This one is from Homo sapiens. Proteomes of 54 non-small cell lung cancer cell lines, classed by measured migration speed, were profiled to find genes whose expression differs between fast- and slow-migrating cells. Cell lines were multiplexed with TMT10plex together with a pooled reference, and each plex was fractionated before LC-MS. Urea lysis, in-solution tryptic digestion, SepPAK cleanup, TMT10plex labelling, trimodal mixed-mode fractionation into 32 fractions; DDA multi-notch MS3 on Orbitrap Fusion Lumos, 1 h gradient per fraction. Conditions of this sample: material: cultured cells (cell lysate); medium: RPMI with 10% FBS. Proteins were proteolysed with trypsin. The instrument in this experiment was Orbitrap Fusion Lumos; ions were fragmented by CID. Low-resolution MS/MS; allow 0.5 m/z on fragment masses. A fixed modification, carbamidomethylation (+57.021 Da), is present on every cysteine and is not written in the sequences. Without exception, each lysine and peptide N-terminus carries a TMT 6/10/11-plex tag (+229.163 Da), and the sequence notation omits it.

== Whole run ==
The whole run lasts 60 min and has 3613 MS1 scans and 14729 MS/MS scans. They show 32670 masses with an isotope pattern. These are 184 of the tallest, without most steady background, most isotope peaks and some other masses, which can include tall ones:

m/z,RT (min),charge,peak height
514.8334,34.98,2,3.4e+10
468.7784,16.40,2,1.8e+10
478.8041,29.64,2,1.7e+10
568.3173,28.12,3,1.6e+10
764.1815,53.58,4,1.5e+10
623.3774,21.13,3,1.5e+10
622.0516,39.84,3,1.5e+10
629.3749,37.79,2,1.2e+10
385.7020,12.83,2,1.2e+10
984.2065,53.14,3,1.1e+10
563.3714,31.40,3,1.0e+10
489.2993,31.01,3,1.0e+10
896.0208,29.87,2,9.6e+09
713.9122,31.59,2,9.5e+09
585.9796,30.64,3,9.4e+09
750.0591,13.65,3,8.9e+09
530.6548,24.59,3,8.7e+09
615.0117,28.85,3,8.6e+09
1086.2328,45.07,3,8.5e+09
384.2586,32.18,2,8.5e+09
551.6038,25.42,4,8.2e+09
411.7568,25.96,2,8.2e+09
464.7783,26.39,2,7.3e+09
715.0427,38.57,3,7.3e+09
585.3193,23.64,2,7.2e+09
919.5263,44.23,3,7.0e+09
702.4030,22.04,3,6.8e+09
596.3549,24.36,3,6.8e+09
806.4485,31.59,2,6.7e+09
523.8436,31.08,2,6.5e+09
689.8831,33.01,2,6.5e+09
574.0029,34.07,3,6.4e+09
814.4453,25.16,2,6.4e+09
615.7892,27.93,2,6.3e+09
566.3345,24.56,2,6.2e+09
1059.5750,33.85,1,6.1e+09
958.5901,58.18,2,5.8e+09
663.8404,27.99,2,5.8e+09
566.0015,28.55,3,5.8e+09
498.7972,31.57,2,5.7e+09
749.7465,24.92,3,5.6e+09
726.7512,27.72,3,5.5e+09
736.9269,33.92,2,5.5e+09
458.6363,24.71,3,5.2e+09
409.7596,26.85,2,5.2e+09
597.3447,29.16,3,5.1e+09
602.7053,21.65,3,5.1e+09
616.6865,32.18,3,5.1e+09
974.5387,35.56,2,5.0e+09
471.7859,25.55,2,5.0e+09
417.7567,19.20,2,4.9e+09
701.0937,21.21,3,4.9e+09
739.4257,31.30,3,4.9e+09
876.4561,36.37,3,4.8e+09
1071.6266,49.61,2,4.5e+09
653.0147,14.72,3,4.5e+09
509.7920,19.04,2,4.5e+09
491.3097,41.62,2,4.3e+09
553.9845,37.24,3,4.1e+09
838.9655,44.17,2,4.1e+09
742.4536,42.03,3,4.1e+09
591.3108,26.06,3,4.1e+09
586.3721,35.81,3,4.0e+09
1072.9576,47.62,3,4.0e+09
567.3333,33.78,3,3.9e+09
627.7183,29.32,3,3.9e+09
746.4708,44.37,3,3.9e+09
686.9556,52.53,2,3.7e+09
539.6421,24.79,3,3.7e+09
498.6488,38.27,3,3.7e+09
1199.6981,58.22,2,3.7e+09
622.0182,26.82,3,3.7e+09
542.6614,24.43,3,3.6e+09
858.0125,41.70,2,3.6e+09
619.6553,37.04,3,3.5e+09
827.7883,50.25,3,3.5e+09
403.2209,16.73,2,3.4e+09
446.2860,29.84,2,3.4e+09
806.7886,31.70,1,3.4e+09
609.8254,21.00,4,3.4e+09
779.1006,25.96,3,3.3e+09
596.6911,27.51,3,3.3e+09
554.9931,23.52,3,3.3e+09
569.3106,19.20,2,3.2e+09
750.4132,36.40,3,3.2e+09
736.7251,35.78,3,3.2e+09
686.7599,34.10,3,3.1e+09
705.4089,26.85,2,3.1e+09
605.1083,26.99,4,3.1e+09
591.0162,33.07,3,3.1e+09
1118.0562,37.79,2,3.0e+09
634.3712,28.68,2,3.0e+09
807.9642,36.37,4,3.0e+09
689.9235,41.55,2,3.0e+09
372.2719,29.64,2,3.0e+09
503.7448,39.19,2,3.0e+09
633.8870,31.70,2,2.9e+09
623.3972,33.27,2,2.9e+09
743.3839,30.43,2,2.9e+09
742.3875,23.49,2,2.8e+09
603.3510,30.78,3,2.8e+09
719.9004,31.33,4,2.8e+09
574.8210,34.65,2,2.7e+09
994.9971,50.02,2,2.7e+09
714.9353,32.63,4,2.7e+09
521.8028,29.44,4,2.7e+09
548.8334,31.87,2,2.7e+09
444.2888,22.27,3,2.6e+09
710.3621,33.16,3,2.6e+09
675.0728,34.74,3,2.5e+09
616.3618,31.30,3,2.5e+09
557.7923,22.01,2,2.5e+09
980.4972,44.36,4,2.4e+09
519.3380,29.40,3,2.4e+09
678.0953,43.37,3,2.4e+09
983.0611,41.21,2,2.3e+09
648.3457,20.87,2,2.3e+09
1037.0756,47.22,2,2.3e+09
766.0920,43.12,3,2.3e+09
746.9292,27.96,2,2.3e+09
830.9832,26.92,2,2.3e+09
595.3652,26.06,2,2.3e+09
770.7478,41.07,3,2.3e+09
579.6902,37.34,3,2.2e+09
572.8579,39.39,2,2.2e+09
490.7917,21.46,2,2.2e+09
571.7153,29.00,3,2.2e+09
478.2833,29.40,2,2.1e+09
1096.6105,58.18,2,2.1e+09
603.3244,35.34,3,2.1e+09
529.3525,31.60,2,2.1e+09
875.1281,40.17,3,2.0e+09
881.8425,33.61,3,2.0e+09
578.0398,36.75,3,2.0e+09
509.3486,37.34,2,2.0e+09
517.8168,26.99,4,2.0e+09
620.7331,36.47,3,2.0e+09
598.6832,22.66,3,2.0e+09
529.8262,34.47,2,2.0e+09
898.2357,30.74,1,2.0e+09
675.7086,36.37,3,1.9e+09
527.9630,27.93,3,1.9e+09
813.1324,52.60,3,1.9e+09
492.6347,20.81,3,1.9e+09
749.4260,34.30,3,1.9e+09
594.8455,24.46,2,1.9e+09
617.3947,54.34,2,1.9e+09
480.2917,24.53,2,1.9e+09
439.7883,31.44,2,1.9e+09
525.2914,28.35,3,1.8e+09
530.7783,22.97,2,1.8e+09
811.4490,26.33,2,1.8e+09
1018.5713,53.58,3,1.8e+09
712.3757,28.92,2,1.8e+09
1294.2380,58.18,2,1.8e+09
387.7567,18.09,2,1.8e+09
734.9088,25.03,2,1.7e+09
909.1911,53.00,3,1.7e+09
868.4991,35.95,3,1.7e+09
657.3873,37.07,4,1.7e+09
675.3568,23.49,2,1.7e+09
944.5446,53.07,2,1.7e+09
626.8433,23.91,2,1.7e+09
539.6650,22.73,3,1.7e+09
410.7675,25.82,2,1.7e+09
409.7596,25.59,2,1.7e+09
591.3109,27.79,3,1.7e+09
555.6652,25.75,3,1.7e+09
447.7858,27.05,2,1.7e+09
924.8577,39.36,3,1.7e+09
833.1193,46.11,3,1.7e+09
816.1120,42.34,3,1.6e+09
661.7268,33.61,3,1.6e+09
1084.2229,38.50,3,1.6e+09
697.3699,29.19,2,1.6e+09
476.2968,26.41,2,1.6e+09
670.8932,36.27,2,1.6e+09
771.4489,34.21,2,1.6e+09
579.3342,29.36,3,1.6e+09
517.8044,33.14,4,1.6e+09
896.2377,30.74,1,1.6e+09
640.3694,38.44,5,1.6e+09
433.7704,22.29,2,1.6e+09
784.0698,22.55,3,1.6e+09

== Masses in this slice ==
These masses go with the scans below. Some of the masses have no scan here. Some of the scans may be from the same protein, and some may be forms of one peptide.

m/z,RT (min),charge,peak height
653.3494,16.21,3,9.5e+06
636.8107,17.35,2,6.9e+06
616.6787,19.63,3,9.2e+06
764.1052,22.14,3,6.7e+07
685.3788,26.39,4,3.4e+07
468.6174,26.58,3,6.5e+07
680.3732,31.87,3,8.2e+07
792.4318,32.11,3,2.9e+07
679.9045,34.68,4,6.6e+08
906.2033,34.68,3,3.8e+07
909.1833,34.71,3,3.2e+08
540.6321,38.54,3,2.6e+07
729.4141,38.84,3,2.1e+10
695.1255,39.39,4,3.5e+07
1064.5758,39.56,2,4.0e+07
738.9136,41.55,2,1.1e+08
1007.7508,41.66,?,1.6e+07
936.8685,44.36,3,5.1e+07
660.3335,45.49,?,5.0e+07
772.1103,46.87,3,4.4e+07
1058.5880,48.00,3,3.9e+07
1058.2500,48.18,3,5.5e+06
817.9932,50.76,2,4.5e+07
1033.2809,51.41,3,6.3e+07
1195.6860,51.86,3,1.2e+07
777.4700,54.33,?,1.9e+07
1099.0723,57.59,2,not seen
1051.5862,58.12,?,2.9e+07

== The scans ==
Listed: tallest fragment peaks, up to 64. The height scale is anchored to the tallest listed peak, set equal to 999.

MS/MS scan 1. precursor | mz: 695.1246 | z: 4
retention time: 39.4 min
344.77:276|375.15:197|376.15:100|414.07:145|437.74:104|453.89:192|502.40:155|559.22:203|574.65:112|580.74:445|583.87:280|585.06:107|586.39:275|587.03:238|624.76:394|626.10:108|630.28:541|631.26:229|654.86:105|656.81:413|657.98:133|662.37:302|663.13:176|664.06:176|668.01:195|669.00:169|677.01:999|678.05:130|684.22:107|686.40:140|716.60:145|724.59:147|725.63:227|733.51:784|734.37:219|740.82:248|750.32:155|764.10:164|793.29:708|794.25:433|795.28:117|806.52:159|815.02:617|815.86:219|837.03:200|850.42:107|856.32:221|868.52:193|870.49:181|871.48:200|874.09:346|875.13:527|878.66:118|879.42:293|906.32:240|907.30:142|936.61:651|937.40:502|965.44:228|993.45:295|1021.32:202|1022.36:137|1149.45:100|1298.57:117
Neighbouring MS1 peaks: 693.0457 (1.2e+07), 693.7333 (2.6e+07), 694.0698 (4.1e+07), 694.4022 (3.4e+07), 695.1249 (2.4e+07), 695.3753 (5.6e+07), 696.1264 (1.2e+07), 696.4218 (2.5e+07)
Plausible peptides:
1. ITDAYLDQYLWYEADKRR (confidence 99%)
From: Pre-mRNA-processing-splicing factor 8 (PRPF8, Q6P2Q9)
Labelled peaks:
m/z 344.77: y3(2+)
m/z 437.74: y5(2+)
m/z 559.22: b3
m/z 583.87: y7(2+)
m/z 586.39: y11(3+)
m/z 624.76: y12(3+)
m/z 630.28: b4
m/z 631.26: b4 isotope
m/z 656.81: b9(2+)
m/z 662.37: y13(3+)
m/z 677.01: y8(2+)
m/z 733.51: y9(2+)
m/z 793.29: b5
m/z 794.25: b5 isotope
m/z 815.02: y10(2+)
m/z 856.32: y5-H2O
m/z 868.52: b17(3+)
m/z 906.32: b6
m/z 907.30: b6 isotope
m/z 936.61: y12(2+)
m/z 993.45: a7 or y13(2+)
m/z 1021.32: b7
m/z 1022.36: b7 isotope
m/z 1149.45: b8

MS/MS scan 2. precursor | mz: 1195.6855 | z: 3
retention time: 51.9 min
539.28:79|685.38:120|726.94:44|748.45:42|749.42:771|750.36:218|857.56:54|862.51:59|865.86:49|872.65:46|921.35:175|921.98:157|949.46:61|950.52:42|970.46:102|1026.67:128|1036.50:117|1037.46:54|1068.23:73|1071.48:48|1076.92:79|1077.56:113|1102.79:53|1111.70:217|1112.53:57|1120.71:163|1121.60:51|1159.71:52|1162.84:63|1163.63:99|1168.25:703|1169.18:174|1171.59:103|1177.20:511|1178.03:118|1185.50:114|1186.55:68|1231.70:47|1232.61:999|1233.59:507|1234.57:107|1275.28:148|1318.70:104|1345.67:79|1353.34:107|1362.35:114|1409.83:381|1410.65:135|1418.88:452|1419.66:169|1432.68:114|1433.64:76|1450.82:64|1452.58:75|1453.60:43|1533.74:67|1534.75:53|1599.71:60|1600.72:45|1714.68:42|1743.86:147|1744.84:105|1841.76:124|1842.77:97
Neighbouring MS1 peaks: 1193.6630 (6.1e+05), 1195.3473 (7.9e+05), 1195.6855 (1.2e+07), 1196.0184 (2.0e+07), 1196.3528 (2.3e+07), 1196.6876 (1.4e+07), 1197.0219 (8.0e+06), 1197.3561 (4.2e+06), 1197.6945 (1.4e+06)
Plausible peptides:
1. ALRDWVTNPGLFNQPLTSLPVSSIPIYK (confidence 99%)
From: NGFI-A-binding protein 1 (NAB1, Q13506)
Labelled peaks:
m/z 539.28: y2
m/z 685.38: b4
m/z 726.94: b11(2+)
m/z 749.42: y4
m/z 750.36: y4 isotope
m/z 857.56: b13(2+)
m/z 862.51: y5
m/z 872.65: y14(2+)
m/z 921.35: b14(2+)
m/z 949.46: y6
m/z 950.52: y6 isotope
m/z 970.46: b6
m/z 1026.67: b16(2+)
m/z 1036.50: y7
m/z 1037.46: y7 isotope
m/z 1071.48: b7
m/z 1077.56: b17(2+)
m/z 1111.70: b18-H2O(2+)
m/z 1120.71: b18(2+)
m/z 1168.25: b19-H2O(2+)
m/z 1177.20: b19(2+)
m/z 1185.50: b8
m/z 1186.55: b8 isotope
m/z 1232.61: y9
m/z 1233.59: y9 isotope
m/z 1275.28: b21(2+)
m/z 1318.70: b22(2+)
m/z 1345.67: y10
m/z 1353.34: b23-H2O(2+)
m/z 1362.35: b23(2+)
m/z 1409.83: b24-H2O(2+)
m/z 1418.88: b24(2+)
m/z 1432.68: y11
m/z 1433.64: y11 isotope
m/z 1450.82: y24(2+)
m/z 1452.58: b11
m/z 1453.60: b11 isotope
m/z 1533.74: y12
m/z 1534.75: y12 isotope
m/z 1599.71: b12
m/z 1600.72: b12 isotope
m/z 1743.86: y14
m/z 1744.84: y14 isotope
m/z 1841.76: b14
m/z 1842.77: b14 isotope

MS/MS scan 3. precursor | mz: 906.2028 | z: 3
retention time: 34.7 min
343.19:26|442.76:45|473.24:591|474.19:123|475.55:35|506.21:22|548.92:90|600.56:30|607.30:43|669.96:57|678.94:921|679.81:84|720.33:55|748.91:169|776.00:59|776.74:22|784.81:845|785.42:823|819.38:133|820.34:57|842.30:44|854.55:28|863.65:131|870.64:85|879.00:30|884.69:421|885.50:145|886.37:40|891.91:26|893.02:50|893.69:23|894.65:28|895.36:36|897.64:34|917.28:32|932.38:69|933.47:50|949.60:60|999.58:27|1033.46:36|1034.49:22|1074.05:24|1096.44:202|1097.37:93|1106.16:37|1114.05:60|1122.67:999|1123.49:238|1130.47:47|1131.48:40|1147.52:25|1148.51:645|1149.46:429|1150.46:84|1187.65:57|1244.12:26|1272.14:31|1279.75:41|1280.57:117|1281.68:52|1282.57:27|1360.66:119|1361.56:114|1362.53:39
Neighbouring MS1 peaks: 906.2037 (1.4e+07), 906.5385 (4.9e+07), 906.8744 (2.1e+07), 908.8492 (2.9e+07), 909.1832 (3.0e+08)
Plausible peptides:
1. LYTLVLTDPDAPSRKDPK (confidence 99%)
From: Phosphatidylethanolamine-binding protein 1 (PEBP1, P30086)
Labelled peaks:
m/z 343.19: b1
m/z 473.24: y2
m/z 474.19: y2 isotope
m/z 506.21: b2
m/z 607.30: b3
m/z 678.94: y8(2+)
m/z 720.33: b4
m/z 748.91: b16(3+)
m/z 784.81: y10(2+)
m/z 819.38: b5
m/z 820.34: b5 isotope
m/z 842.30: y11(2+)
m/z 893.02: y12(2+)
m/z 932.38: b6
m/z 933.47: b6 isotope
m/z 949.60: y13(2+)
m/z 1033.46: b7
m/z 1034.49: b7 isotope
m/z 1106.16: y16(2+)
m/z 1122.67: b16(2+)
m/z 1130.47: b8-H2O
m/z 1131.48: b8-H2O isotope
m/z 1148.51: b8
m/z 1149.46: b8 isotope
m/z 1187.65: y17(2+)
m/z 1360.66: b10
m/z 1361.56: b10 isotope

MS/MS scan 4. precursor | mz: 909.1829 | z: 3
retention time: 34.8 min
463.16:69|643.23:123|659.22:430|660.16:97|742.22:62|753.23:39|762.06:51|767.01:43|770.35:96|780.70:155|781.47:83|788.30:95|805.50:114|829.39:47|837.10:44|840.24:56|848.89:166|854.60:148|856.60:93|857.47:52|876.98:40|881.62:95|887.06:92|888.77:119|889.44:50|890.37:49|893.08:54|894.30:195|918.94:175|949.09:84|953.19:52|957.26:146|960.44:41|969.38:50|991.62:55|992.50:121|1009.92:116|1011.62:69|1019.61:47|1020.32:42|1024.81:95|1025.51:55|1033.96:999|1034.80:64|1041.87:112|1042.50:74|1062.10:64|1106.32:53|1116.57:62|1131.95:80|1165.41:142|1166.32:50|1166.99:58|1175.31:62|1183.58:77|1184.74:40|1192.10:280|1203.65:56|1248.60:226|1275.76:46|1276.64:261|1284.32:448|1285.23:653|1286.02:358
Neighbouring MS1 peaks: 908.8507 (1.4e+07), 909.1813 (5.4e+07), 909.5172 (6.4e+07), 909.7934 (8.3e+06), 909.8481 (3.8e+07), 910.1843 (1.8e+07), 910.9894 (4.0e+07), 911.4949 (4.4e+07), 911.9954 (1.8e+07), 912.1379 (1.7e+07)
Plausible peptides:
1. INGEVSSISSKFETEPVSK (confidence 99%)
From: CD2-associated protein (CD2AP, Q9Y5K6)
Labelled peaks:
m/z 463.16: y2
m/z 643.23: b4
m/z 659.22: y4
m/z 660.16: y4 isotope
m/z 742.22: b5
m/z 762.06: y9(2+)
m/z 770.35: y5-H2O
m/z 780.70: b11(2+)
m/z 788.30: y5
m/z 805.50: y10(2+)
m/z 829.39: b6
m/z 848.89: y11(2+)
m/z 854.60: b12(2+)
m/z 889.44: y6
m/z 918.94: b13(2+)
m/z 949.09: y13(2+)
m/z 969.38: b14(2+)
m/z 992.50: y14(2+)
m/z 1024.81: b15-H2O(2+)
m/z 1033.96: b15(2+)
m/z 1041.87: y15(2+)
m/z 1116.57: b9
m/z 1131.95: b17(2+)
m/z 1165.41: y8
m/z 1166.32: y8 isotope
m/z 1192.10: y18(2+)
m/z 1203.65: b10

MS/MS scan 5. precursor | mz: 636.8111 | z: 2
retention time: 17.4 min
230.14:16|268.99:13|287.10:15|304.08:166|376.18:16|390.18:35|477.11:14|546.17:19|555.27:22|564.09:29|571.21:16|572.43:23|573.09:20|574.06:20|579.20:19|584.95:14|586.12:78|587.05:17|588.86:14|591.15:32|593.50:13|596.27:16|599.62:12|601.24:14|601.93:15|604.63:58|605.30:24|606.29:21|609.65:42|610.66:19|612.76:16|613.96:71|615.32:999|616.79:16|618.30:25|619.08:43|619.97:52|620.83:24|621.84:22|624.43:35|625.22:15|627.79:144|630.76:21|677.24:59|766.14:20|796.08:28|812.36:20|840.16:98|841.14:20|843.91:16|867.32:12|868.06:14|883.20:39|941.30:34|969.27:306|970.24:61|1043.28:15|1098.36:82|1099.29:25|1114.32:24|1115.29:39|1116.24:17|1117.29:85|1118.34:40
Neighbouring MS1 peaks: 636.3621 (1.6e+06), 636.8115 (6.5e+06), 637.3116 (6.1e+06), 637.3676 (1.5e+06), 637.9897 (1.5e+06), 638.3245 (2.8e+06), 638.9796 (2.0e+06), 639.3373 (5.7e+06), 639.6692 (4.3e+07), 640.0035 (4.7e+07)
Plausible peptides:
1. CSSLYEER (confidence 99%)
From: Plexin-D1 (PLXND1, Q9Y4D7)
Labelled peaks:
m/z 304.08: y2
m/z 390.18: b1
m/z 564.09: b3
m/z 627.79: precursor-H2O(2+)
m/z 677.24: b4
m/z 840.16: b5
m/z 841.14: b5 isotope
m/z 883.20: y7
m/z 941.30: a6
m/z 969.27: b6
m/z 970.24: b6 isotope
m/z 1098.36: b7
m/z 1099.29: b7 isotope

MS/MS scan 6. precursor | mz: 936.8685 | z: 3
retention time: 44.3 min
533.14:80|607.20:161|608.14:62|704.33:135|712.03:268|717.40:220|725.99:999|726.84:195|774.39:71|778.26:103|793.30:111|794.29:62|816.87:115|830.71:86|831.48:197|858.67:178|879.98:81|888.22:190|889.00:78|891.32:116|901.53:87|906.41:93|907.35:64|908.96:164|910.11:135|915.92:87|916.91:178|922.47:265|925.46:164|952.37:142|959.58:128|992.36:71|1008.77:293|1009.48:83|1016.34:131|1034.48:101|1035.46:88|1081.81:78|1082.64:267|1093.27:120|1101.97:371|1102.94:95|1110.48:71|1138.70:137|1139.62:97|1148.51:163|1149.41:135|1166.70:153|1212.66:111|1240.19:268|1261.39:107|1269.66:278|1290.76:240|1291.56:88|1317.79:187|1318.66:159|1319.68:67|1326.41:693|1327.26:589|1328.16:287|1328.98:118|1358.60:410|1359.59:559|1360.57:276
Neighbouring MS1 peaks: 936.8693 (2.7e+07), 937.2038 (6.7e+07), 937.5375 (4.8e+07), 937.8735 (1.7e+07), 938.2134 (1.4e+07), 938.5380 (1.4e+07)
Plausible peptides:
1. TFEGNLTTKPINGAIFIFNPR (confidence 99%)
From: Pre-mRNA-processing-splicing factor 8 (PRPF8, Q6P2Q9)
Labelled peaks:
m/z 533.14: y4
m/z 607.20: b3
m/z 608.14: b3 isotope
m/z 725.99: b9(2+)
m/z 774.39: b10(2+)
m/z 778.26: b5
m/z 793.30: y6
m/z 794.29: y6 isotope
m/z 831.48: b11(2+)
m/z 858.67: y13(2+)
m/z 888.22: b12(2+)
m/z 891.32: b6
m/z 906.41: y7
m/z 907.35: y7 isotope
m/z 908.96: y14(2+)
m/z 916.91: b13(2+)
m/z 952.37: b14(2+)
m/z 959.58: y15(2+) or y8-H2O
m/z 992.36: b7
m/z 1008.77: b15(2+)
m/z 1016.34: y16(2+)
m/z 1034.48: y9
m/z 1101.97: y18(2+)
m/z 1138.70: b17(2+)
m/z 1148.51: y10
m/z 1149.41: y10 isotope
m/z 1212.66: b18(2+)
m/z 1240.19: y20(2+)
m/z 1317.79: b20(2+)
m/z 1358.60: y12

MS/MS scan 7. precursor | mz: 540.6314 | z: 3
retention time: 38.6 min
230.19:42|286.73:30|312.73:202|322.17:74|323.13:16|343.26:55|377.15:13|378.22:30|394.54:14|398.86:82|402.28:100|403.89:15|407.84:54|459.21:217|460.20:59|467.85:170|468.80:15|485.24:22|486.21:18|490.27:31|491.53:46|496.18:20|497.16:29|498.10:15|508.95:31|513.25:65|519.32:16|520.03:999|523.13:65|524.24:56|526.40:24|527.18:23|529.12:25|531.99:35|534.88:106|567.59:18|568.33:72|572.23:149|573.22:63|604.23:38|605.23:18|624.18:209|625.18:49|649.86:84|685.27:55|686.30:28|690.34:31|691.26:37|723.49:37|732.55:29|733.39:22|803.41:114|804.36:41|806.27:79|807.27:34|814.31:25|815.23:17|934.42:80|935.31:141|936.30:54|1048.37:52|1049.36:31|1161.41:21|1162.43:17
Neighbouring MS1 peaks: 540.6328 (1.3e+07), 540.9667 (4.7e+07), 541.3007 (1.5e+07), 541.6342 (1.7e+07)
Plausible peptides:
1. IFNSDELIHFR (confidence 99%)
From: Midasin (MDN1, Q9NU22)
Labelled peaks:
m/z 230.19: y3(2+)
m/z 286.73: y4(2+)
m/z 322.17: y2
m/z 398.86: y6-H2O(2+)
m/z 407.84: y6(2+)
m/z 459.21: y3
m/z 460.20: y3 isotope
m/z 467.85: b6(2+)
m/z 490.27: b2
m/z 508.95: y8(2+)
m/z 534.88: precursor-H2O(3+)
m/z 572.23: y4
m/z 573.22: y4 isotope
m/z 604.23: b3
m/z 605.23: b3 isotope
m/z 649.86: b9(2+)
m/z 685.27: y5
m/z 686.30: y5 isotope
m/z 691.26: b4
m/z 723.49: b10(2+)
m/z 806.27: b5
m/z 807.27: b5 isotope
m/z 814.31: y6
m/z 815.23: y6 isotope
m/z 935.31: b6
m/z 936.30: b6 isotope
m/z 1048.37: b7
m/z 1049.36: b7 isotope
m/z 1161.41: b8
m/z 1162.43: b8 isotope

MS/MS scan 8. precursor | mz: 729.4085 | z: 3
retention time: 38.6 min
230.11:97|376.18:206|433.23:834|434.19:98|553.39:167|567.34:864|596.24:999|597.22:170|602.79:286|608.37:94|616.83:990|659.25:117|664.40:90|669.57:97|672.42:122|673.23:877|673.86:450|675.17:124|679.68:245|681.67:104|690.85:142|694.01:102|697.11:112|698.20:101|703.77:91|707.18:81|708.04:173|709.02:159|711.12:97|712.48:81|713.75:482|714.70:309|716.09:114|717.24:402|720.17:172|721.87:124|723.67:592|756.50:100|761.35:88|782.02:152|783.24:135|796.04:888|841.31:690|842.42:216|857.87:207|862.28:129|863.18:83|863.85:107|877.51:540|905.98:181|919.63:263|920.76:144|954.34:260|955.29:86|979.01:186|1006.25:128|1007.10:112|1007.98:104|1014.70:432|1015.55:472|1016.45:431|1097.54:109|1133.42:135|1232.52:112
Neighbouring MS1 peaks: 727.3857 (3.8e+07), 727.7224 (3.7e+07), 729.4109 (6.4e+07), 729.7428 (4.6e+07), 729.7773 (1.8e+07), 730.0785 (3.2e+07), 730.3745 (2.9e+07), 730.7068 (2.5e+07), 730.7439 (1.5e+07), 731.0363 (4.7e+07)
Plausible peptides:
1. LERETFQVLNMYGK (confidence 99%)
From: Transcription elongation factor SPT5 (SUPT5H, O00267)
Labelled peaks:
m/z 376.18: y1
m/z 433.23: y2
m/z 434.19: y2 isotope
m/z 567.34: b7(2+)
m/z 596.24: y3
m/z 597.22: y3 isotope
m/z 616.83: b8(2+)
m/z 664.40: b9-H2O(2+)
m/z 673.23: b9(2+)
m/z 723.67: precursor-H2O(3+)
m/z 796.04: b11(2+)
m/z 841.31: y5
m/z 842.42: y5 isotope
m/z 857.87: y12(2+)
m/z 877.51: b12(2+)
m/z 905.98: b13(2+)
m/z 954.34: y6
m/z 955.29: y6 isotope
m/z 1133.42: b7
m/z 1232.52: b8

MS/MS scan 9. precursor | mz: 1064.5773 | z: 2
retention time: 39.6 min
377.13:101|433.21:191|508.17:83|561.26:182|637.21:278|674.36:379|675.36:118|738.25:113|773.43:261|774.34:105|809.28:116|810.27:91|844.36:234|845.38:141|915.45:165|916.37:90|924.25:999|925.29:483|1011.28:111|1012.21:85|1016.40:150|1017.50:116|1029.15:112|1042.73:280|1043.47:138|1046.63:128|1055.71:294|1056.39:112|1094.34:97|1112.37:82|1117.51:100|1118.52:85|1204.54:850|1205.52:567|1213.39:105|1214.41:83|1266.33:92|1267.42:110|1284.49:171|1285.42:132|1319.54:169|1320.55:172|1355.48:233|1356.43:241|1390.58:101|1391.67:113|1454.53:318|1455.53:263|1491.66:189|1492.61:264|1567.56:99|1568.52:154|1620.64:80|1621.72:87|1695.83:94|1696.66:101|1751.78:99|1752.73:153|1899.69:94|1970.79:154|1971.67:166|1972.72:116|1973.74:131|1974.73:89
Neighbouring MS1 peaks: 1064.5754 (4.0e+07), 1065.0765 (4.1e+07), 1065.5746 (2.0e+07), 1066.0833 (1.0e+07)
Plausible peptides:
1. FMETADSTTAAVLQGK (confidence 99%)
From: Microtubule-actin cross-linking factor 1, isoforms 1/2/3/4/5 (MACF1, Q9UPN3)
Labelled peaks:
m/z 377.13: b1
m/z 433.21: y2
m/z 508.17: b2
m/z 561.26: y3
m/z 637.21: b3
m/z 674.36: y4
m/z 675.36: y4 isotope
m/z 738.25: b4
m/z 773.43: y5
m/z 774.34: y5 isotope
m/z 809.28: b5
m/z 844.36: y6
m/z 845.38: y6 isotope
m/z 915.45: y7
m/z 916.37: y7 isotope
m/z 924.25: b6
m/z 925.29: b6 isotope
m/z 1011.28: b7
m/z 1012.21: b7 isotope
m/z 1016.40: y8
m/z 1017.50: y8 isotope
m/z 1055.71: precursor-H2O(2+)
m/z 1094.34: b8-H2O
m/z 1112.37: b8
m/z 1117.51: y9
m/z 1118.52: y9 isotope
m/z 1204.54: y10
m/z 1205.52: y10 isotope
m/z 1213.39: b9
m/z 1214.41: b9 isotope
m/z 1284.49: b10
m/z 1285.42: b10 isotope
m/z 1319.54: y11
m/z 1320.55: y11 isotope
m/z 1355.48: b11
m/z 1356.43: b11 isotope
m/z 1390.58: y12
m/z 1454.53: b12
m/z 1455.53: b12 isotope
m/z 1491.66: y13
m/z 1567.56: b13
m/z 1620.64: y14
m/z 1621.72: y14 isotope
m/z 1695.83: b14
m/z 1696.66: b14 isotope
m/z 1751.78: y15
m/z 1752.73: b15

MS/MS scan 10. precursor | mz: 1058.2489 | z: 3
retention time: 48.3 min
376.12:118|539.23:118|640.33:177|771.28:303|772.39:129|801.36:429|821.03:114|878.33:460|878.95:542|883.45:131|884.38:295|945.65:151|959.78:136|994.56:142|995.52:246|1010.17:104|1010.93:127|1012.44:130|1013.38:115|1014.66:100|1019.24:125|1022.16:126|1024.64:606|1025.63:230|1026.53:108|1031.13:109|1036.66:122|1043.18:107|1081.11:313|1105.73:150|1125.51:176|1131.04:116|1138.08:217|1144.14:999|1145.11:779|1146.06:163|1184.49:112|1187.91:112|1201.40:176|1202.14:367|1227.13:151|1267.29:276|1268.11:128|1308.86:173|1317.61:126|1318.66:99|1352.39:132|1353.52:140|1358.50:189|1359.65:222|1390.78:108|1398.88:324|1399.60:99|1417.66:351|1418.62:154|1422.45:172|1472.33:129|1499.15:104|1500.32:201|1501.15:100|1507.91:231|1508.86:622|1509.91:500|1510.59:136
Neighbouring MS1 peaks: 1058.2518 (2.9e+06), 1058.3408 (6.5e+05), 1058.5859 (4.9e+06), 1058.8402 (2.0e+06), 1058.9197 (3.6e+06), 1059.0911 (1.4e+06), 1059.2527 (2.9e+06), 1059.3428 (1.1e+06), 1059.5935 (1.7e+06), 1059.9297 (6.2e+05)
Plausible peptides:
1. FSQQYSTIVKDYELQLMTYK (confidence 99%)
From: Microtubule-actin cross-linking factor 1, isoforms 1/2/3/4/5 (MACF1, Q9UPN3)
Labelled peaks:
m/z 376.12: y1
m/z 539.23: y2
m/z 640.33: y3
m/z 771.28: y4
m/z 772.39: y4 isotope
m/z 821.03: b10(2+)
m/z 878.95: b11(2+)
m/z 883.45: b5
m/z 884.38: y5
m/z 945.65: y11(2+)
m/z 959.78: b12(2+)
m/z 995.52: y12(2+) or y6-NH3
m/z 1012.44: y6
m/z 1024.64: b13(2+)
m/z 1081.11: b14(2+)
m/z 1125.51: y7
m/z 1184.49: b8
m/z 1202.14: b16(2+)
m/z 1227.13: y16(2+)
m/z 1267.29: b17(2+)
m/z 1317.61: b18(2+)
m/z 1398.88: y19(2+)
m/z 1399.60: y9-H2O or b19(2+)
m/z 1417.66: y9
m/z 1418.62: y9 isotope

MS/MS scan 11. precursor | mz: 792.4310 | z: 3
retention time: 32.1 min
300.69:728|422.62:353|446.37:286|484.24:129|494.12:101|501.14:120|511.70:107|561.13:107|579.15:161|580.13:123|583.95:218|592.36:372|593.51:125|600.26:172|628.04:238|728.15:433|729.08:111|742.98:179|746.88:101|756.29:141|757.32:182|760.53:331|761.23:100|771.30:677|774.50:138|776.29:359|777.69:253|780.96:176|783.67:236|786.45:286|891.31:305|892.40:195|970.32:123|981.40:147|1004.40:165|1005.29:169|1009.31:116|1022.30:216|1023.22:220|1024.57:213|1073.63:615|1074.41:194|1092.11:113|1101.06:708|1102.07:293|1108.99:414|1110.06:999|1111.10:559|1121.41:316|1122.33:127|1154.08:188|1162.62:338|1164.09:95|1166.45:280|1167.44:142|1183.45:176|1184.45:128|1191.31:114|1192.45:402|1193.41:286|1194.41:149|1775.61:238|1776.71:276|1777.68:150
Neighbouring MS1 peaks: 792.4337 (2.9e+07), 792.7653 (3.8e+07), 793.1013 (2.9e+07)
Plausible peptides:
1. PSSINYMVAPVTGNDVGIRR (confidence 99%)
From: Syntenin-1 (SDCBP, O00560)
Labelled peaks:
m/z 300.69: y5(2+)
m/z 494.12: y9(2+)
m/z 501.14: y4 or b3
m/z 511.70: b7(2+)
m/z 561.13: b8(2+)
m/z 592.36: y11(2+)
m/z 600.26: y5
m/z 628.04: y12(2+)
m/z 728.15: b5
m/z 729.08: b5 isotope
m/z 742.98: y14(2+)
m/z 786.45: precursor-H2O(3+)
m/z 891.31: b6
m/z 892.40: b6 isotope
m/z 970.32: y9-NH3
m/z 981.40: y18(2+)
m/z 1004.40: b7-H2O
m/z 1005.29: b7-NH3
m/z 1022.30: b7
m/z 1023.22: b18(2+)
m/z 1092.11: b19-H2O(2+)
m/z 1101.06: b19(2+)
m/z 1121.41: b8
m/z 1122.33: b8 isotope
m/z 1166.45: y11-NH3
m/z 1167.44: y11-NH3 isotope
m/z 1183.45: y11
m/z 1184.45: y11 isotope
m/z 1192.45: b9
m/z 1193.41: b9 isotope
m/z 1775.61: b15
m/z 1776.71: b15 isotope

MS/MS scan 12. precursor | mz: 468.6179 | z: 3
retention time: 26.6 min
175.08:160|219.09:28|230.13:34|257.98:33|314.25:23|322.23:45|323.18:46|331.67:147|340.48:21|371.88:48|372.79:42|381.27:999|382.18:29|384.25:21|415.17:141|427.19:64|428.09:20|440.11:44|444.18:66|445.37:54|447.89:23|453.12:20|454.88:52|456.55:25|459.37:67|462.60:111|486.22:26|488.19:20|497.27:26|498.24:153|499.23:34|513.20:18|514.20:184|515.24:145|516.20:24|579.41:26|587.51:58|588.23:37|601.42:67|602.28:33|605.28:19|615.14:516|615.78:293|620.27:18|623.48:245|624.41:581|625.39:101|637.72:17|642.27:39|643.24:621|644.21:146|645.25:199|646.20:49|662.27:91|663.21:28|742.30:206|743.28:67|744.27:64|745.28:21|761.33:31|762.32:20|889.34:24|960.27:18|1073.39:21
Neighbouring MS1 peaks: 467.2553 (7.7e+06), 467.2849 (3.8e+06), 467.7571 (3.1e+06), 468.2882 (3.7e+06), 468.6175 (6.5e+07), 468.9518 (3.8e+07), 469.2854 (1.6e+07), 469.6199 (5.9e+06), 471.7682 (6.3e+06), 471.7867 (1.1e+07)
Plausible peptides:
1. GQVEVFALRR (confidence 99%)
From: Glutamate-rich WD repeat-containing protein 1 (GRWD1, Q9BQ67)
Labelled peaks:
m/z 175.08: y1
m/z 331.67: y5(2+)
m/z 381.27: y6(2+)
m/z 415.17: b2
m/z 427.19: y3-NH3
m/z 428.09: y3-NH3 isotope
m/z 444.18: y3
m/z 462.60: precursor-H2O(3+)
m/z 498.24: y4-NH3
m/z 499.23: y4-NH3 isotope
m/z 514.20: b3
m/z 515.24: y4
m/z 516.20: y4 isotope
m/z 615.14: b9(2+)
m/z 643.24: b4
m/z 644.21: b4 isotope
m/z 645.25: y5-NH3
m/z 646.20: y5-NH3 isotope
m/z 662.27: y5
m/z 663.21: y5 isotope
m/z 742.30: b5
m/z 743.28: b5 isotope
m/z 761.33: y6
m/z 762.32: y6 isotope
m/z 889.34: b6

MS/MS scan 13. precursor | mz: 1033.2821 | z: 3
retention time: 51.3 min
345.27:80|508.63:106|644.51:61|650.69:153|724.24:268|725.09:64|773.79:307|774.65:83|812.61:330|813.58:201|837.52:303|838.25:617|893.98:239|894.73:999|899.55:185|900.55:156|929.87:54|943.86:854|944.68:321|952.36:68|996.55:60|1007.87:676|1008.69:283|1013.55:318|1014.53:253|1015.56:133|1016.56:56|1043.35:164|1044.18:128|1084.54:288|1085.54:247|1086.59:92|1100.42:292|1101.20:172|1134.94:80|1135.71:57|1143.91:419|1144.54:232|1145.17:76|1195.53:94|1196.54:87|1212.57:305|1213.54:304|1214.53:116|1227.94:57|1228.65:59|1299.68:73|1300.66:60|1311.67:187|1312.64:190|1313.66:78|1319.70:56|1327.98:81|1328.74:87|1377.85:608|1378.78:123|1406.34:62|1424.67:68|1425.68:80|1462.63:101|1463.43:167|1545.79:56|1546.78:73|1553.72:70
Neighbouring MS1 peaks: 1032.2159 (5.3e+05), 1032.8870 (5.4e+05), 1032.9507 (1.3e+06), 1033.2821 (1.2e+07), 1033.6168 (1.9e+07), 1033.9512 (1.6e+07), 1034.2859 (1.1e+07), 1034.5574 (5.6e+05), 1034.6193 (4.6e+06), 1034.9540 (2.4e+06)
Plausible peptides:
1. LKSIDNGIFVQLVQANSPASLVGLR (confidence 99%)
From: Syntenin-1 (SDCBP, O00560)
Labelled peaks:
m/z 345.27: y3
m/z 508.63: b5(2+)
m/z 644.51: y6
m/z 650.69: b8(2+)
m/z 724.24: b9(2+)
m/z 773.79: b10(2+)
m/z 812.61: y8
m/z 813.58: y8 isotope
m/z 837.52: b11(2+)
m/z 893.98: b12(2+)
m/z 899.55: y9
m/z 943.86: b13(2+)
m/z 996.55: y10-NH3
m/z 1007.87: b14(2+)
m/z 1013.55: y10
m/z 1014.53: y10 isotope
m/z 1043.35: b15(2+)
m/z 1084.54: y11
m/z 1085.54: y11 isotope
m/z 1100.42: b16(2+)
m/z 1143.91: b17(2+)
m/z 1212.57: y12
m/z 1227.94: b19(2+)
m/z 1299.68: b8
m/z 1300.66: b8 isotope
m/z 1311.67: y13
m/z 1312.64: y13 isotope
m/z 1327.98: b21(2+)
m/z 1424.67: y14
m/z 1462.63: b24(2+)
m/z 1545.79: b10

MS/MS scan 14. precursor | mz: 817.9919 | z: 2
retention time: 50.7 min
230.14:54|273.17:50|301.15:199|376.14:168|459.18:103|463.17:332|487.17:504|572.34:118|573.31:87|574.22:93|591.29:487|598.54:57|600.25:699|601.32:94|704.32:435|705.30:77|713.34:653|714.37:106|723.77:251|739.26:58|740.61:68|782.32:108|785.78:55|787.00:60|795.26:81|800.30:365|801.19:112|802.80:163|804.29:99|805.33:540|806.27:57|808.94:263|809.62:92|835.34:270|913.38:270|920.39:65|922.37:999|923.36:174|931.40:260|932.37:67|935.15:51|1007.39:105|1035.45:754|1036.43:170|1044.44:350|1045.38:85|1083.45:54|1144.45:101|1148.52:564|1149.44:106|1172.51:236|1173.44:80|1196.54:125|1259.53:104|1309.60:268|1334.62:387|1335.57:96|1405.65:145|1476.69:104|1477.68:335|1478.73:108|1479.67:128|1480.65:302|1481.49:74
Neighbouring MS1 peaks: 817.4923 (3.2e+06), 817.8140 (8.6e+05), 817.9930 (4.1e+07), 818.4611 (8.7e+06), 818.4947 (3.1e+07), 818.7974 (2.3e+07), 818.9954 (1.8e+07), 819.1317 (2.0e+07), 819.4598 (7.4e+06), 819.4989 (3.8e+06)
Plausible peptides:
1. AWLLSMIQSK (confidence 99%)
From: Nuclear RNA export factor 1 (NXF1, Q9UBU9)
Labelled peaks:
m/z 273.17: a1
m/z 301.15: b1
m/z 376.14: y1
m/z 459.18: a2
m/z 463.17: y2
m/z 487.17: b2
m/z 572.34: a3
m/z 574.22: y3-NH3
m/z 591.29: y3
m/z 600.25: b3
m/z 601.32: b3 isotope
m/z 704.32: y4
m/z 705.30: y4 isotope
m/z 713.34: b4
m/z 714.37: b4 isotope
m/z 782.32: b5-H2O
m/z 800.30: b5
m/z 801.19: b5 isotope
m/z 808.94: precursor-H2O(2+)
m/z 835.34: y5
m/z 913.38: b6-H2O
m/z 922.37: y6
m/z 923.36: y6 isotope
m/z 931.40: b6
m/z 932.37: b6 isotope
m/z 1035.45: y7
m/z 1036.43: y7 isotope
m/z 1044.44: b7
m/z 1045.38: b7 isotope
m/z 1148.52: y8
m/z 1149.44: y8 isotope
m/z 1172.51: b8
m/z 1173.44: b8 isotope
m/z 1259.53: b9
m/z 1334.62: y9
m/z 1335.57: y9 isotope

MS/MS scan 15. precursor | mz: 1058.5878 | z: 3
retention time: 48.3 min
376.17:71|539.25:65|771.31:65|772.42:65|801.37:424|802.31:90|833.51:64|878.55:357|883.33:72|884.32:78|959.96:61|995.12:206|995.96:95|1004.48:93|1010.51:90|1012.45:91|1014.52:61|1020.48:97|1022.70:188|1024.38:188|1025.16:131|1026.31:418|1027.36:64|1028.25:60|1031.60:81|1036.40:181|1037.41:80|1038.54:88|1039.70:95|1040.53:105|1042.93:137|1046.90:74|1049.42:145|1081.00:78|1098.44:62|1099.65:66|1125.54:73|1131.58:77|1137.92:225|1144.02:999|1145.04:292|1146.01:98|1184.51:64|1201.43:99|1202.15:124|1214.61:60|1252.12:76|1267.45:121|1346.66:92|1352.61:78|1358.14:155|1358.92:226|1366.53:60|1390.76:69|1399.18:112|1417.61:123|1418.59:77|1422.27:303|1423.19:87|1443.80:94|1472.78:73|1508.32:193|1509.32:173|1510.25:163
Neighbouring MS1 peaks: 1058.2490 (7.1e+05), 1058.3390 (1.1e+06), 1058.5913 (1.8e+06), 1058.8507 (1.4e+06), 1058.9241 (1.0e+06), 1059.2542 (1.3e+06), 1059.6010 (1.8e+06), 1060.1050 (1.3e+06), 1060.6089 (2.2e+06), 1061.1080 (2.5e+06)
Plausible peptides:
1. FSQQYSTIVKDYELQLMTYK as its M+1 isotope (confidence 99%)
From: Microtubule-actin cross-linking factor 1, isoforms 1/2/3/4/5 (MACF1, Q9UPN3)
Labelled peaks:
m/z 376.17: y1
m/z 539.25: y2
m/z 771.31: y4
m/z 878.55: b11(2+)
m/z 883.33: b5
m/z 884.32: y5
m/z 959.96: b12(2+)
m/z 995.12: y12(2+)
m/z 1012.45: y6
m/z 1024.38: b13(2+)
m/z 1081.00: b14(2+)
m/z 1125.54: y7
m/z 1184.51: b8
m/z 1202.15: b16(2+)
m/z 1267.45: b17(2+)
m/z 1399.18: b19(2+) or y19(2+)
m/z 1417.61: y9
m/z 1418.59: y9 isotope

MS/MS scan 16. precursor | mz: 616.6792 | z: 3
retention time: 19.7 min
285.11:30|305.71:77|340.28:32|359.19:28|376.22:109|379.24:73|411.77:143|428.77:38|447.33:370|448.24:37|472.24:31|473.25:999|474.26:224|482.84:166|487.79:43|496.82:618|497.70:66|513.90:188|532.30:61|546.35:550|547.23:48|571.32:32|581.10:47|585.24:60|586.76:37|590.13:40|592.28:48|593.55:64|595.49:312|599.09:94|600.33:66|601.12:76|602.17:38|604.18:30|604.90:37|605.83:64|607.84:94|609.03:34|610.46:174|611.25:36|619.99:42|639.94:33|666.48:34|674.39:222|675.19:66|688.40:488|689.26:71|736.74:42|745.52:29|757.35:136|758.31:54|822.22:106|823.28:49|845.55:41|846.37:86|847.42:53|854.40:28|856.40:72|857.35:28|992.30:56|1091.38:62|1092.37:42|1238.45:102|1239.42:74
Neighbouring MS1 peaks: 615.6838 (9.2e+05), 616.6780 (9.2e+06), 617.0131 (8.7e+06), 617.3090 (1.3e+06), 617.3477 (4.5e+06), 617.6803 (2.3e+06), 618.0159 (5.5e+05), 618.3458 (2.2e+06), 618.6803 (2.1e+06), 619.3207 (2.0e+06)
Plausible peptides:
1. ENPHDAVVFHPK (confidence 99%)
From: Porphobilinogen deaminase (HMBS, P08397)
Labelled peaks:
m/z 376.22: y1
m/z 411.77: b5(2+)
m/z 447.33: b6(2+)
m/z 473.25: y2
m/z 474.26: y2 isotope
m/z 496.82: b7(2+)
m/z 513.90: y7(2+)
m/z 546.35: b8(2+)
m/z 571.32: y8(2+)
m/z 592.28: y3-H2O
m/z 610.46: y3
m/z 619.99: b9(2+)
m/z 639.94: y9(2+)
m/z 688.40: y10(2+) or b10(2+)
m/z 745.52: y11(2+)
m/z 757.35: y4
m/z 758.31: y4 isotope
m/z 822.22: b5
m/z 823.28: b5 isotope
m/z 856.40: y5
m/z 857.35: y5 isotope
m/z 992.30: b7
m/z 1091.38: b8
m/z 1092.37: b8 isotope
m/z 1238.45: b9
m/z 1239.42: b9 isotope

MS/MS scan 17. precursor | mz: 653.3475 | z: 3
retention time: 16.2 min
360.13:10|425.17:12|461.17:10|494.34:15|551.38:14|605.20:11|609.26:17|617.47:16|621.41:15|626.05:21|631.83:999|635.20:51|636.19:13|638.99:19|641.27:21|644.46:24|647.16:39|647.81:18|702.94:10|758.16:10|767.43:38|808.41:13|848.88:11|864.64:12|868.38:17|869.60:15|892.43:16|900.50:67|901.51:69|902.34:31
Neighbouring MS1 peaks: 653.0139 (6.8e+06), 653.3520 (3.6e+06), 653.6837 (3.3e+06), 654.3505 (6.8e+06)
Plausible peptides:
1. LKASENSESEYSR (confidence 90%)
From: Putative RNA polymerase II subunit B1 CTD phosphatase RPAP2 (RPAP2, Q8IXW5)
Labelled peaks:
m/z 641.27: y5
m/z 767.43: b10(2+)

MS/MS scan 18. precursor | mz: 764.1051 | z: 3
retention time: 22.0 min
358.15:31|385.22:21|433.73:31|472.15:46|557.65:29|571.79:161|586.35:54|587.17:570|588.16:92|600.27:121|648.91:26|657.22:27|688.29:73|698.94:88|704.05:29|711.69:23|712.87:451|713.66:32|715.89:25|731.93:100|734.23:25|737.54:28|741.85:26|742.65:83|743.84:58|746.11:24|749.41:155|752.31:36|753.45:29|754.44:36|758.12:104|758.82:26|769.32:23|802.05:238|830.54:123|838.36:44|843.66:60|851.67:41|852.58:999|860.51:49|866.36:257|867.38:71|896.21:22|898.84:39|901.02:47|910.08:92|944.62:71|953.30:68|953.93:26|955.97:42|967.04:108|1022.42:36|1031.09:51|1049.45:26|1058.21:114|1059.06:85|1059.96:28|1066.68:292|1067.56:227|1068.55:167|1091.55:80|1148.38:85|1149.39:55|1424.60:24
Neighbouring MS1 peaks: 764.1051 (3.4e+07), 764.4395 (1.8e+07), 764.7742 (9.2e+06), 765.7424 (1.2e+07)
Plausible peptides:
1. QNDTPKGPQPPTVSPIR (confidence 99%)
From: 28S rRNA (cytosine(4447)-C(5))-methyltransferase (NOP2, P46087)
Labelled peaks:
m/z 358.15: b1
m/z 433.73: y8(2+)
m/z 571.79: b6(2+)
m/z 587.17: b3
m/z 588.16: b3 isotope
m/z 600.27: b7(2+)
m/z 648.91: b8(2+)
m/z 688.29: b4
m/z 712.87: b9(2+)
m/z 758.12: precursor-H2O(3+)
m/z 769.32: y7
m/z 802.05: y13(2+)
m/z 852.58: y14(2+)
m/z 860.51: b12(2+)
m/z 866.36: y8
m/z 867.38: y8 isotope
m/z 910.08: y15(2+) or b13(2+)
m/z 967.04: y16(2+)
m/z 1091.55: y10
m/z 1148.38: y11
m/z 1149.39: y11 isotope
m/z 1424.60: b9

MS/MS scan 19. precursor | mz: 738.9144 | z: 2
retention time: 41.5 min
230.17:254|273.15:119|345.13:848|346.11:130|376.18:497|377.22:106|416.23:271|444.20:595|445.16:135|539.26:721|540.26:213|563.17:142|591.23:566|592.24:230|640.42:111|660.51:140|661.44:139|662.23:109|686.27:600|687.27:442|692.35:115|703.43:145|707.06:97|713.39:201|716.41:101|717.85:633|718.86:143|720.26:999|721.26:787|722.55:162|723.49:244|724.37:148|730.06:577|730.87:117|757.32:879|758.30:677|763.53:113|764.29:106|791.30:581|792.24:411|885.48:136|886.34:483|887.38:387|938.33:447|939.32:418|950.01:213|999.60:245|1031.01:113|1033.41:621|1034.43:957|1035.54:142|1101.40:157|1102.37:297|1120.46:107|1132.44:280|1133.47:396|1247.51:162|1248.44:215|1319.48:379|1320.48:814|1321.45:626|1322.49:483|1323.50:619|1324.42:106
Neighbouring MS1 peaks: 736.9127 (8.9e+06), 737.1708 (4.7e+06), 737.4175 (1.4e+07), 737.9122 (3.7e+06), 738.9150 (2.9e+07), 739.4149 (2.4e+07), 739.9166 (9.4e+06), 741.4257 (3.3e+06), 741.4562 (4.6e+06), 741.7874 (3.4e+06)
Plausible peptides:
1. DVFEAFYK (confidence 99%)
From: Cullin-4B (CUL4B, Q13620) (or a close relative)
Labelled peaks:
m/z 345.13: b1
m/z 376.18: y1
m/z 377.22: y1 isotope
m/z 416.23: a2
m/z 444.20: b2
m/z 445.16: b2 isotope
m/z 539.26: y2
m/z 540.26: y2 isotope
m/z 563.17: a3
m/z 591.23: b3
m/z 592.24: b3 isotope
m/z 686.27: y3
m/z 720.26: b4
m/z 730.06: precursor-H2O(2+)
m/z 757.32: y4
m/z 791.30: b5
m/z 886.34: y5
m/z 938.33: b6
m/z 1033.41: y6
m/z 1101.40: b7
m/z 1132.44: y7

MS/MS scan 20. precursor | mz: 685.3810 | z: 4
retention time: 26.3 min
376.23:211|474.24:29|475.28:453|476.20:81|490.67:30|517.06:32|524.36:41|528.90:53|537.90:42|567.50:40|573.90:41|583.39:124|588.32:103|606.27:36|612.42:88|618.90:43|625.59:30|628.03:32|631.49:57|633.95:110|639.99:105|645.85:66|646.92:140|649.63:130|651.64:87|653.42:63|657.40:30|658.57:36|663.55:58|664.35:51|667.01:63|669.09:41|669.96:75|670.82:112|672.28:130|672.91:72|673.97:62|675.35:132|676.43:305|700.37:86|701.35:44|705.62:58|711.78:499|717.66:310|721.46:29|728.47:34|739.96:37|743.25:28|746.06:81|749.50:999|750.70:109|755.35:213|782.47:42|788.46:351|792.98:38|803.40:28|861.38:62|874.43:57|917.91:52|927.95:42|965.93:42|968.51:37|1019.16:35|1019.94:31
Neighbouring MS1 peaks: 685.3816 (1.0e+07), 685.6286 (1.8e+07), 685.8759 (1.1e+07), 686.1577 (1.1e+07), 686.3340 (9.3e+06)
Plausible peptides: unidentified

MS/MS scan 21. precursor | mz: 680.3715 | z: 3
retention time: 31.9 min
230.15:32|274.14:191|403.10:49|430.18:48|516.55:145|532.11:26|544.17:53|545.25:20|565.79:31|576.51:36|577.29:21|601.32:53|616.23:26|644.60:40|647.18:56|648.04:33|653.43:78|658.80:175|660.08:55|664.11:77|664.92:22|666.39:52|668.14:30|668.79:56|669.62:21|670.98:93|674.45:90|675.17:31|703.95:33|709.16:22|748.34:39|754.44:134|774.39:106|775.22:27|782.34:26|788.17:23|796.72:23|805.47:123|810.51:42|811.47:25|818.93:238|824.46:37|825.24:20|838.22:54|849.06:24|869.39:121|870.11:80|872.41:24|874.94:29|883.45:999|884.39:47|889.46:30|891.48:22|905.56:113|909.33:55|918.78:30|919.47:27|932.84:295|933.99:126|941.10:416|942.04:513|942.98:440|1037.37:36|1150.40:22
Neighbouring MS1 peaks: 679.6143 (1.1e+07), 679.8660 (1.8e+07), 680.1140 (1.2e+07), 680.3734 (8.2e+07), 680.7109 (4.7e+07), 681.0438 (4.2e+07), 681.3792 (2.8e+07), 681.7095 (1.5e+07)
Plausible peptides:
1. AENMYAQIKEEVR (confidence 99%)
From: Microtubule-actin cross-linking factor 1, isoforms 1/2/3/4/5 (MACF1, Q9UPN3)
Labelled peaks:
m/z 274.14: y2
m/z 403.10: y3
m/z 430.18: b2
m/z 532.11: y4
m/z 544.17: b3
m/z 545.25: b3 isotope
m/z 565.79: y7(2+)
m/z 601.32: y8(2+)
m/z 675.17: b4
m/z 748.34: y10(2+)
m/z 754.44: b9(2+)
m/z 805.47: y11(2+)
m/z 818.93: b10(2+)
m/z 838.22: b5
m/z 870.11: y12(2+)
m/z 872.41: y5-NH3
m/z 883.45: b11(2+)
m/z 889.46: y5
m/z 909.33: b6
m/z 932.84: b12(2+)
m/z 1037.37: b7
m/z 1150.40: b8

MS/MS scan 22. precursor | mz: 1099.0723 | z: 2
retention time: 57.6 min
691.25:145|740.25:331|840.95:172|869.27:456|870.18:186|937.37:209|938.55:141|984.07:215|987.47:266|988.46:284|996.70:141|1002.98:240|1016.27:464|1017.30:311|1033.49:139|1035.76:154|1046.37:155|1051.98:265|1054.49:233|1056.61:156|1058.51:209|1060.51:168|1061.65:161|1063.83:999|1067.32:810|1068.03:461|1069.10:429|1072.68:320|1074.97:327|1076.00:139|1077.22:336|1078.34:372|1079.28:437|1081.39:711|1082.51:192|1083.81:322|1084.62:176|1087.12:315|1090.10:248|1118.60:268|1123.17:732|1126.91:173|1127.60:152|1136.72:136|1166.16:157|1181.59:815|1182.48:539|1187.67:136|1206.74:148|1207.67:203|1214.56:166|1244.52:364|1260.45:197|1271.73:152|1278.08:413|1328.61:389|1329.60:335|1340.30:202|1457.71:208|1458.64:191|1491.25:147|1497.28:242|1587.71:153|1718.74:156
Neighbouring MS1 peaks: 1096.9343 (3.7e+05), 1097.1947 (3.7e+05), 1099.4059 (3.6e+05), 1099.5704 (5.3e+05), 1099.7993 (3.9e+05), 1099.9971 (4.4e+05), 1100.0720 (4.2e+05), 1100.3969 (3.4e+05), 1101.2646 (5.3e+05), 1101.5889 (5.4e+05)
Plausible peptides:
1. SYMEEFPFPYYIILR (confidence 90%)
From: Midasin (MDN1, Q9NU22)
Labelled peaks:
m/z 740.25: b4
m/z 869.27: b5
m/z 870.18: b5 isotope
m/z 937.37: y7
m/z 938.55: y7 isotope
m/z 988.46: a6
m/z 1016.27: b6
m/z 1017.30: b6 isotope
m/z 1090.10: precursor-H2O(2+)
m/z 1181.59: y9
m/z 1182.48: y9 isotope
m/z 1260.45: b8
m/z 1328.61: y10
m/z 1329.60: y10 isotope
m/z 1457.71: y11
m/z 1458.64: y11 isotope

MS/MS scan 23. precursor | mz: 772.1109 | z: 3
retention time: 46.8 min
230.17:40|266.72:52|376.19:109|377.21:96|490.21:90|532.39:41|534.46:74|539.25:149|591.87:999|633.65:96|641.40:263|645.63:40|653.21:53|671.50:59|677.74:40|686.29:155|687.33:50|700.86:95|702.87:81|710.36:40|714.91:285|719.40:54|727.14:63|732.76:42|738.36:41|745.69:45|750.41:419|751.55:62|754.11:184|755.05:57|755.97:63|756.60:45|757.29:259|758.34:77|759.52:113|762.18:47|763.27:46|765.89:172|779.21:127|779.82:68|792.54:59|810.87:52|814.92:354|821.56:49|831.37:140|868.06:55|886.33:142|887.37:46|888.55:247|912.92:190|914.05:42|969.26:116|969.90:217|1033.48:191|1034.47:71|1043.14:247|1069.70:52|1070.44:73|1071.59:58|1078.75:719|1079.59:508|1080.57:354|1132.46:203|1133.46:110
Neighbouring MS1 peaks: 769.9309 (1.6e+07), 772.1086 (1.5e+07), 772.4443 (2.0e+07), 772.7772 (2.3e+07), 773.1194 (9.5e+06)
Compared with scan 19, this peptide measures about 837.50 Da heavier. Recurring here: that scan's y1, y2, y3, y4, y5, y6 and y7.
Plausible peptides:
1. FIYGKDVFEAFYK (confidence 99%)
From: Cullin-4B (CUL4B, Q13620)
Labelled peaks:
m/z 376.19: y1
m/z 490.21: b2
m/z 539.25: y2
m/z 591.87: b6(2+)
m/z 641.40: b7(2+)
m/z 653.21: b3
m/z 686.29: y3
m/z 687.33: y3 isotope
m/z 710.36: b4
m/z 714.91: b8(2+)
m/z 757.29: y4
m/z 758.34: y4 isotope
m/z 779.21: b9(2+)
m/z 814.92: b10(2+)
m/z 831.37: y10(2+)
m/z 886.33: y5
m/z 887.37: y5 isotope
m/z 888.55: b11(2+)
m/z 912.92: y11(2+)
m/z 969.90: b12(2+) or y12(2+)
m/z 1033.48: y6
m/z 1034.47: y6 isotope
m/z 1132.46: y7
m/z 1133.46: y7 isotope

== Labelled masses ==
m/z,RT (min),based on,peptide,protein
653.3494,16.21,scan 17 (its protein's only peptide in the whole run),LKASENSESEYSR,RPAP2 (rests on one peptide)
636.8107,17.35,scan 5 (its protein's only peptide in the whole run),CSSLYEER,PLXND1 (rests on one peptide)
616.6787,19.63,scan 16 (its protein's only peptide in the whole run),ENPHDAVVFHPK,HMBS (rests on one peptide)
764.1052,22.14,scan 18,QNDTPKGPQPPTVSPIR,NOP2
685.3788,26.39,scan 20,unassigned,-
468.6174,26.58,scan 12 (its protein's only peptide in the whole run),GQVEVFALRR,GRWD1 (rests on one peptide)
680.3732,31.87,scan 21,AENMYAQIKEEVR,MACF1
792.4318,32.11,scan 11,PSSINYMVAPVTGNDVGIRR,SDCBP
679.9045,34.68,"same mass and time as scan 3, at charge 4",LYTLVLTDPDAPSRKDPK,PEBP1
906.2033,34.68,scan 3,LYTLVLTDPDAPSRKDPK,PEBP1
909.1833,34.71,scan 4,INGEVSSISSKFETEPVSK,CD2AP
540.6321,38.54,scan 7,IFNSDELIHFR,MDN1
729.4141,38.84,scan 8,LERETFQVLNMYGK,SUPT5H
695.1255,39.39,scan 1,ITDAYLDQYLWYEADKRR,PRPF8
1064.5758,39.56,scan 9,FMETADSTTAAVLQGK,MACF1
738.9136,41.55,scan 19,DVFEAFYK,CUL4B (or a close relative)
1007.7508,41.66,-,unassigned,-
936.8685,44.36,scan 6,TFEGNLTTKPINGAIFIFNPR,PRPF8
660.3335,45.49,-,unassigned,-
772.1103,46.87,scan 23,FIYGKDVFEAFYK,CUL4B
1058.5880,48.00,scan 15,FSQQYSTIVKDYELQLMTYK as its M+1 isotope,MACF1
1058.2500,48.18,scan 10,FSQQYSTIVKDYELQLMTYK,MACF1
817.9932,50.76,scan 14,AWLLSMIQSK,NXF1
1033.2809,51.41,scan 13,LKSIDNGIFVQLVQANSPASLVGLR,SDCBP
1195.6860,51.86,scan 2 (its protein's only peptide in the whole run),ALRDWVTNPGLFNQPLTSLPVSSIPIYK,NAB1 (rests on one peptide)
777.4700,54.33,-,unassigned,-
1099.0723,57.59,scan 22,SYMEEFPFPYYIILR,MDN1
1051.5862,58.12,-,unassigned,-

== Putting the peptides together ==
- Scans 1 and 6: 2 peptides of Pre-mRNA-processing-splicing factor 8 (PRPF8, Q6P2Q9). These scans cover residues 917-934 and 1793-1813 of its 2335 residues.
- Scans 7 and 22: 2 peptides of Midasin (MDN1, Q9NU22). These scans cover residues 209-219 and 5556-5570 of its 5596 residues.
- Scans 9, 10, 15 and 21: 3 peptides of Microtubule-actin cross-linking factor 1, isoforms 1/2/3/4/5 (MACF1, Q9UPN3). These scans cover residues 1339-1358, 4179-4194 and 5865-5877 of its 7388 residues.
- Scans 11 and 13: 2 peptides of Syntenin-1 (SDCBP, O00560). These scans cover residues 86-105 and 129-153 of its 298 residues.
- Scans 19 and 23: 2 peptides of Cullin-4B (CUL4B, Q13620). These scans cover residues 596-608 of its 913 residues. 1 of the peptides could also come from a close relative.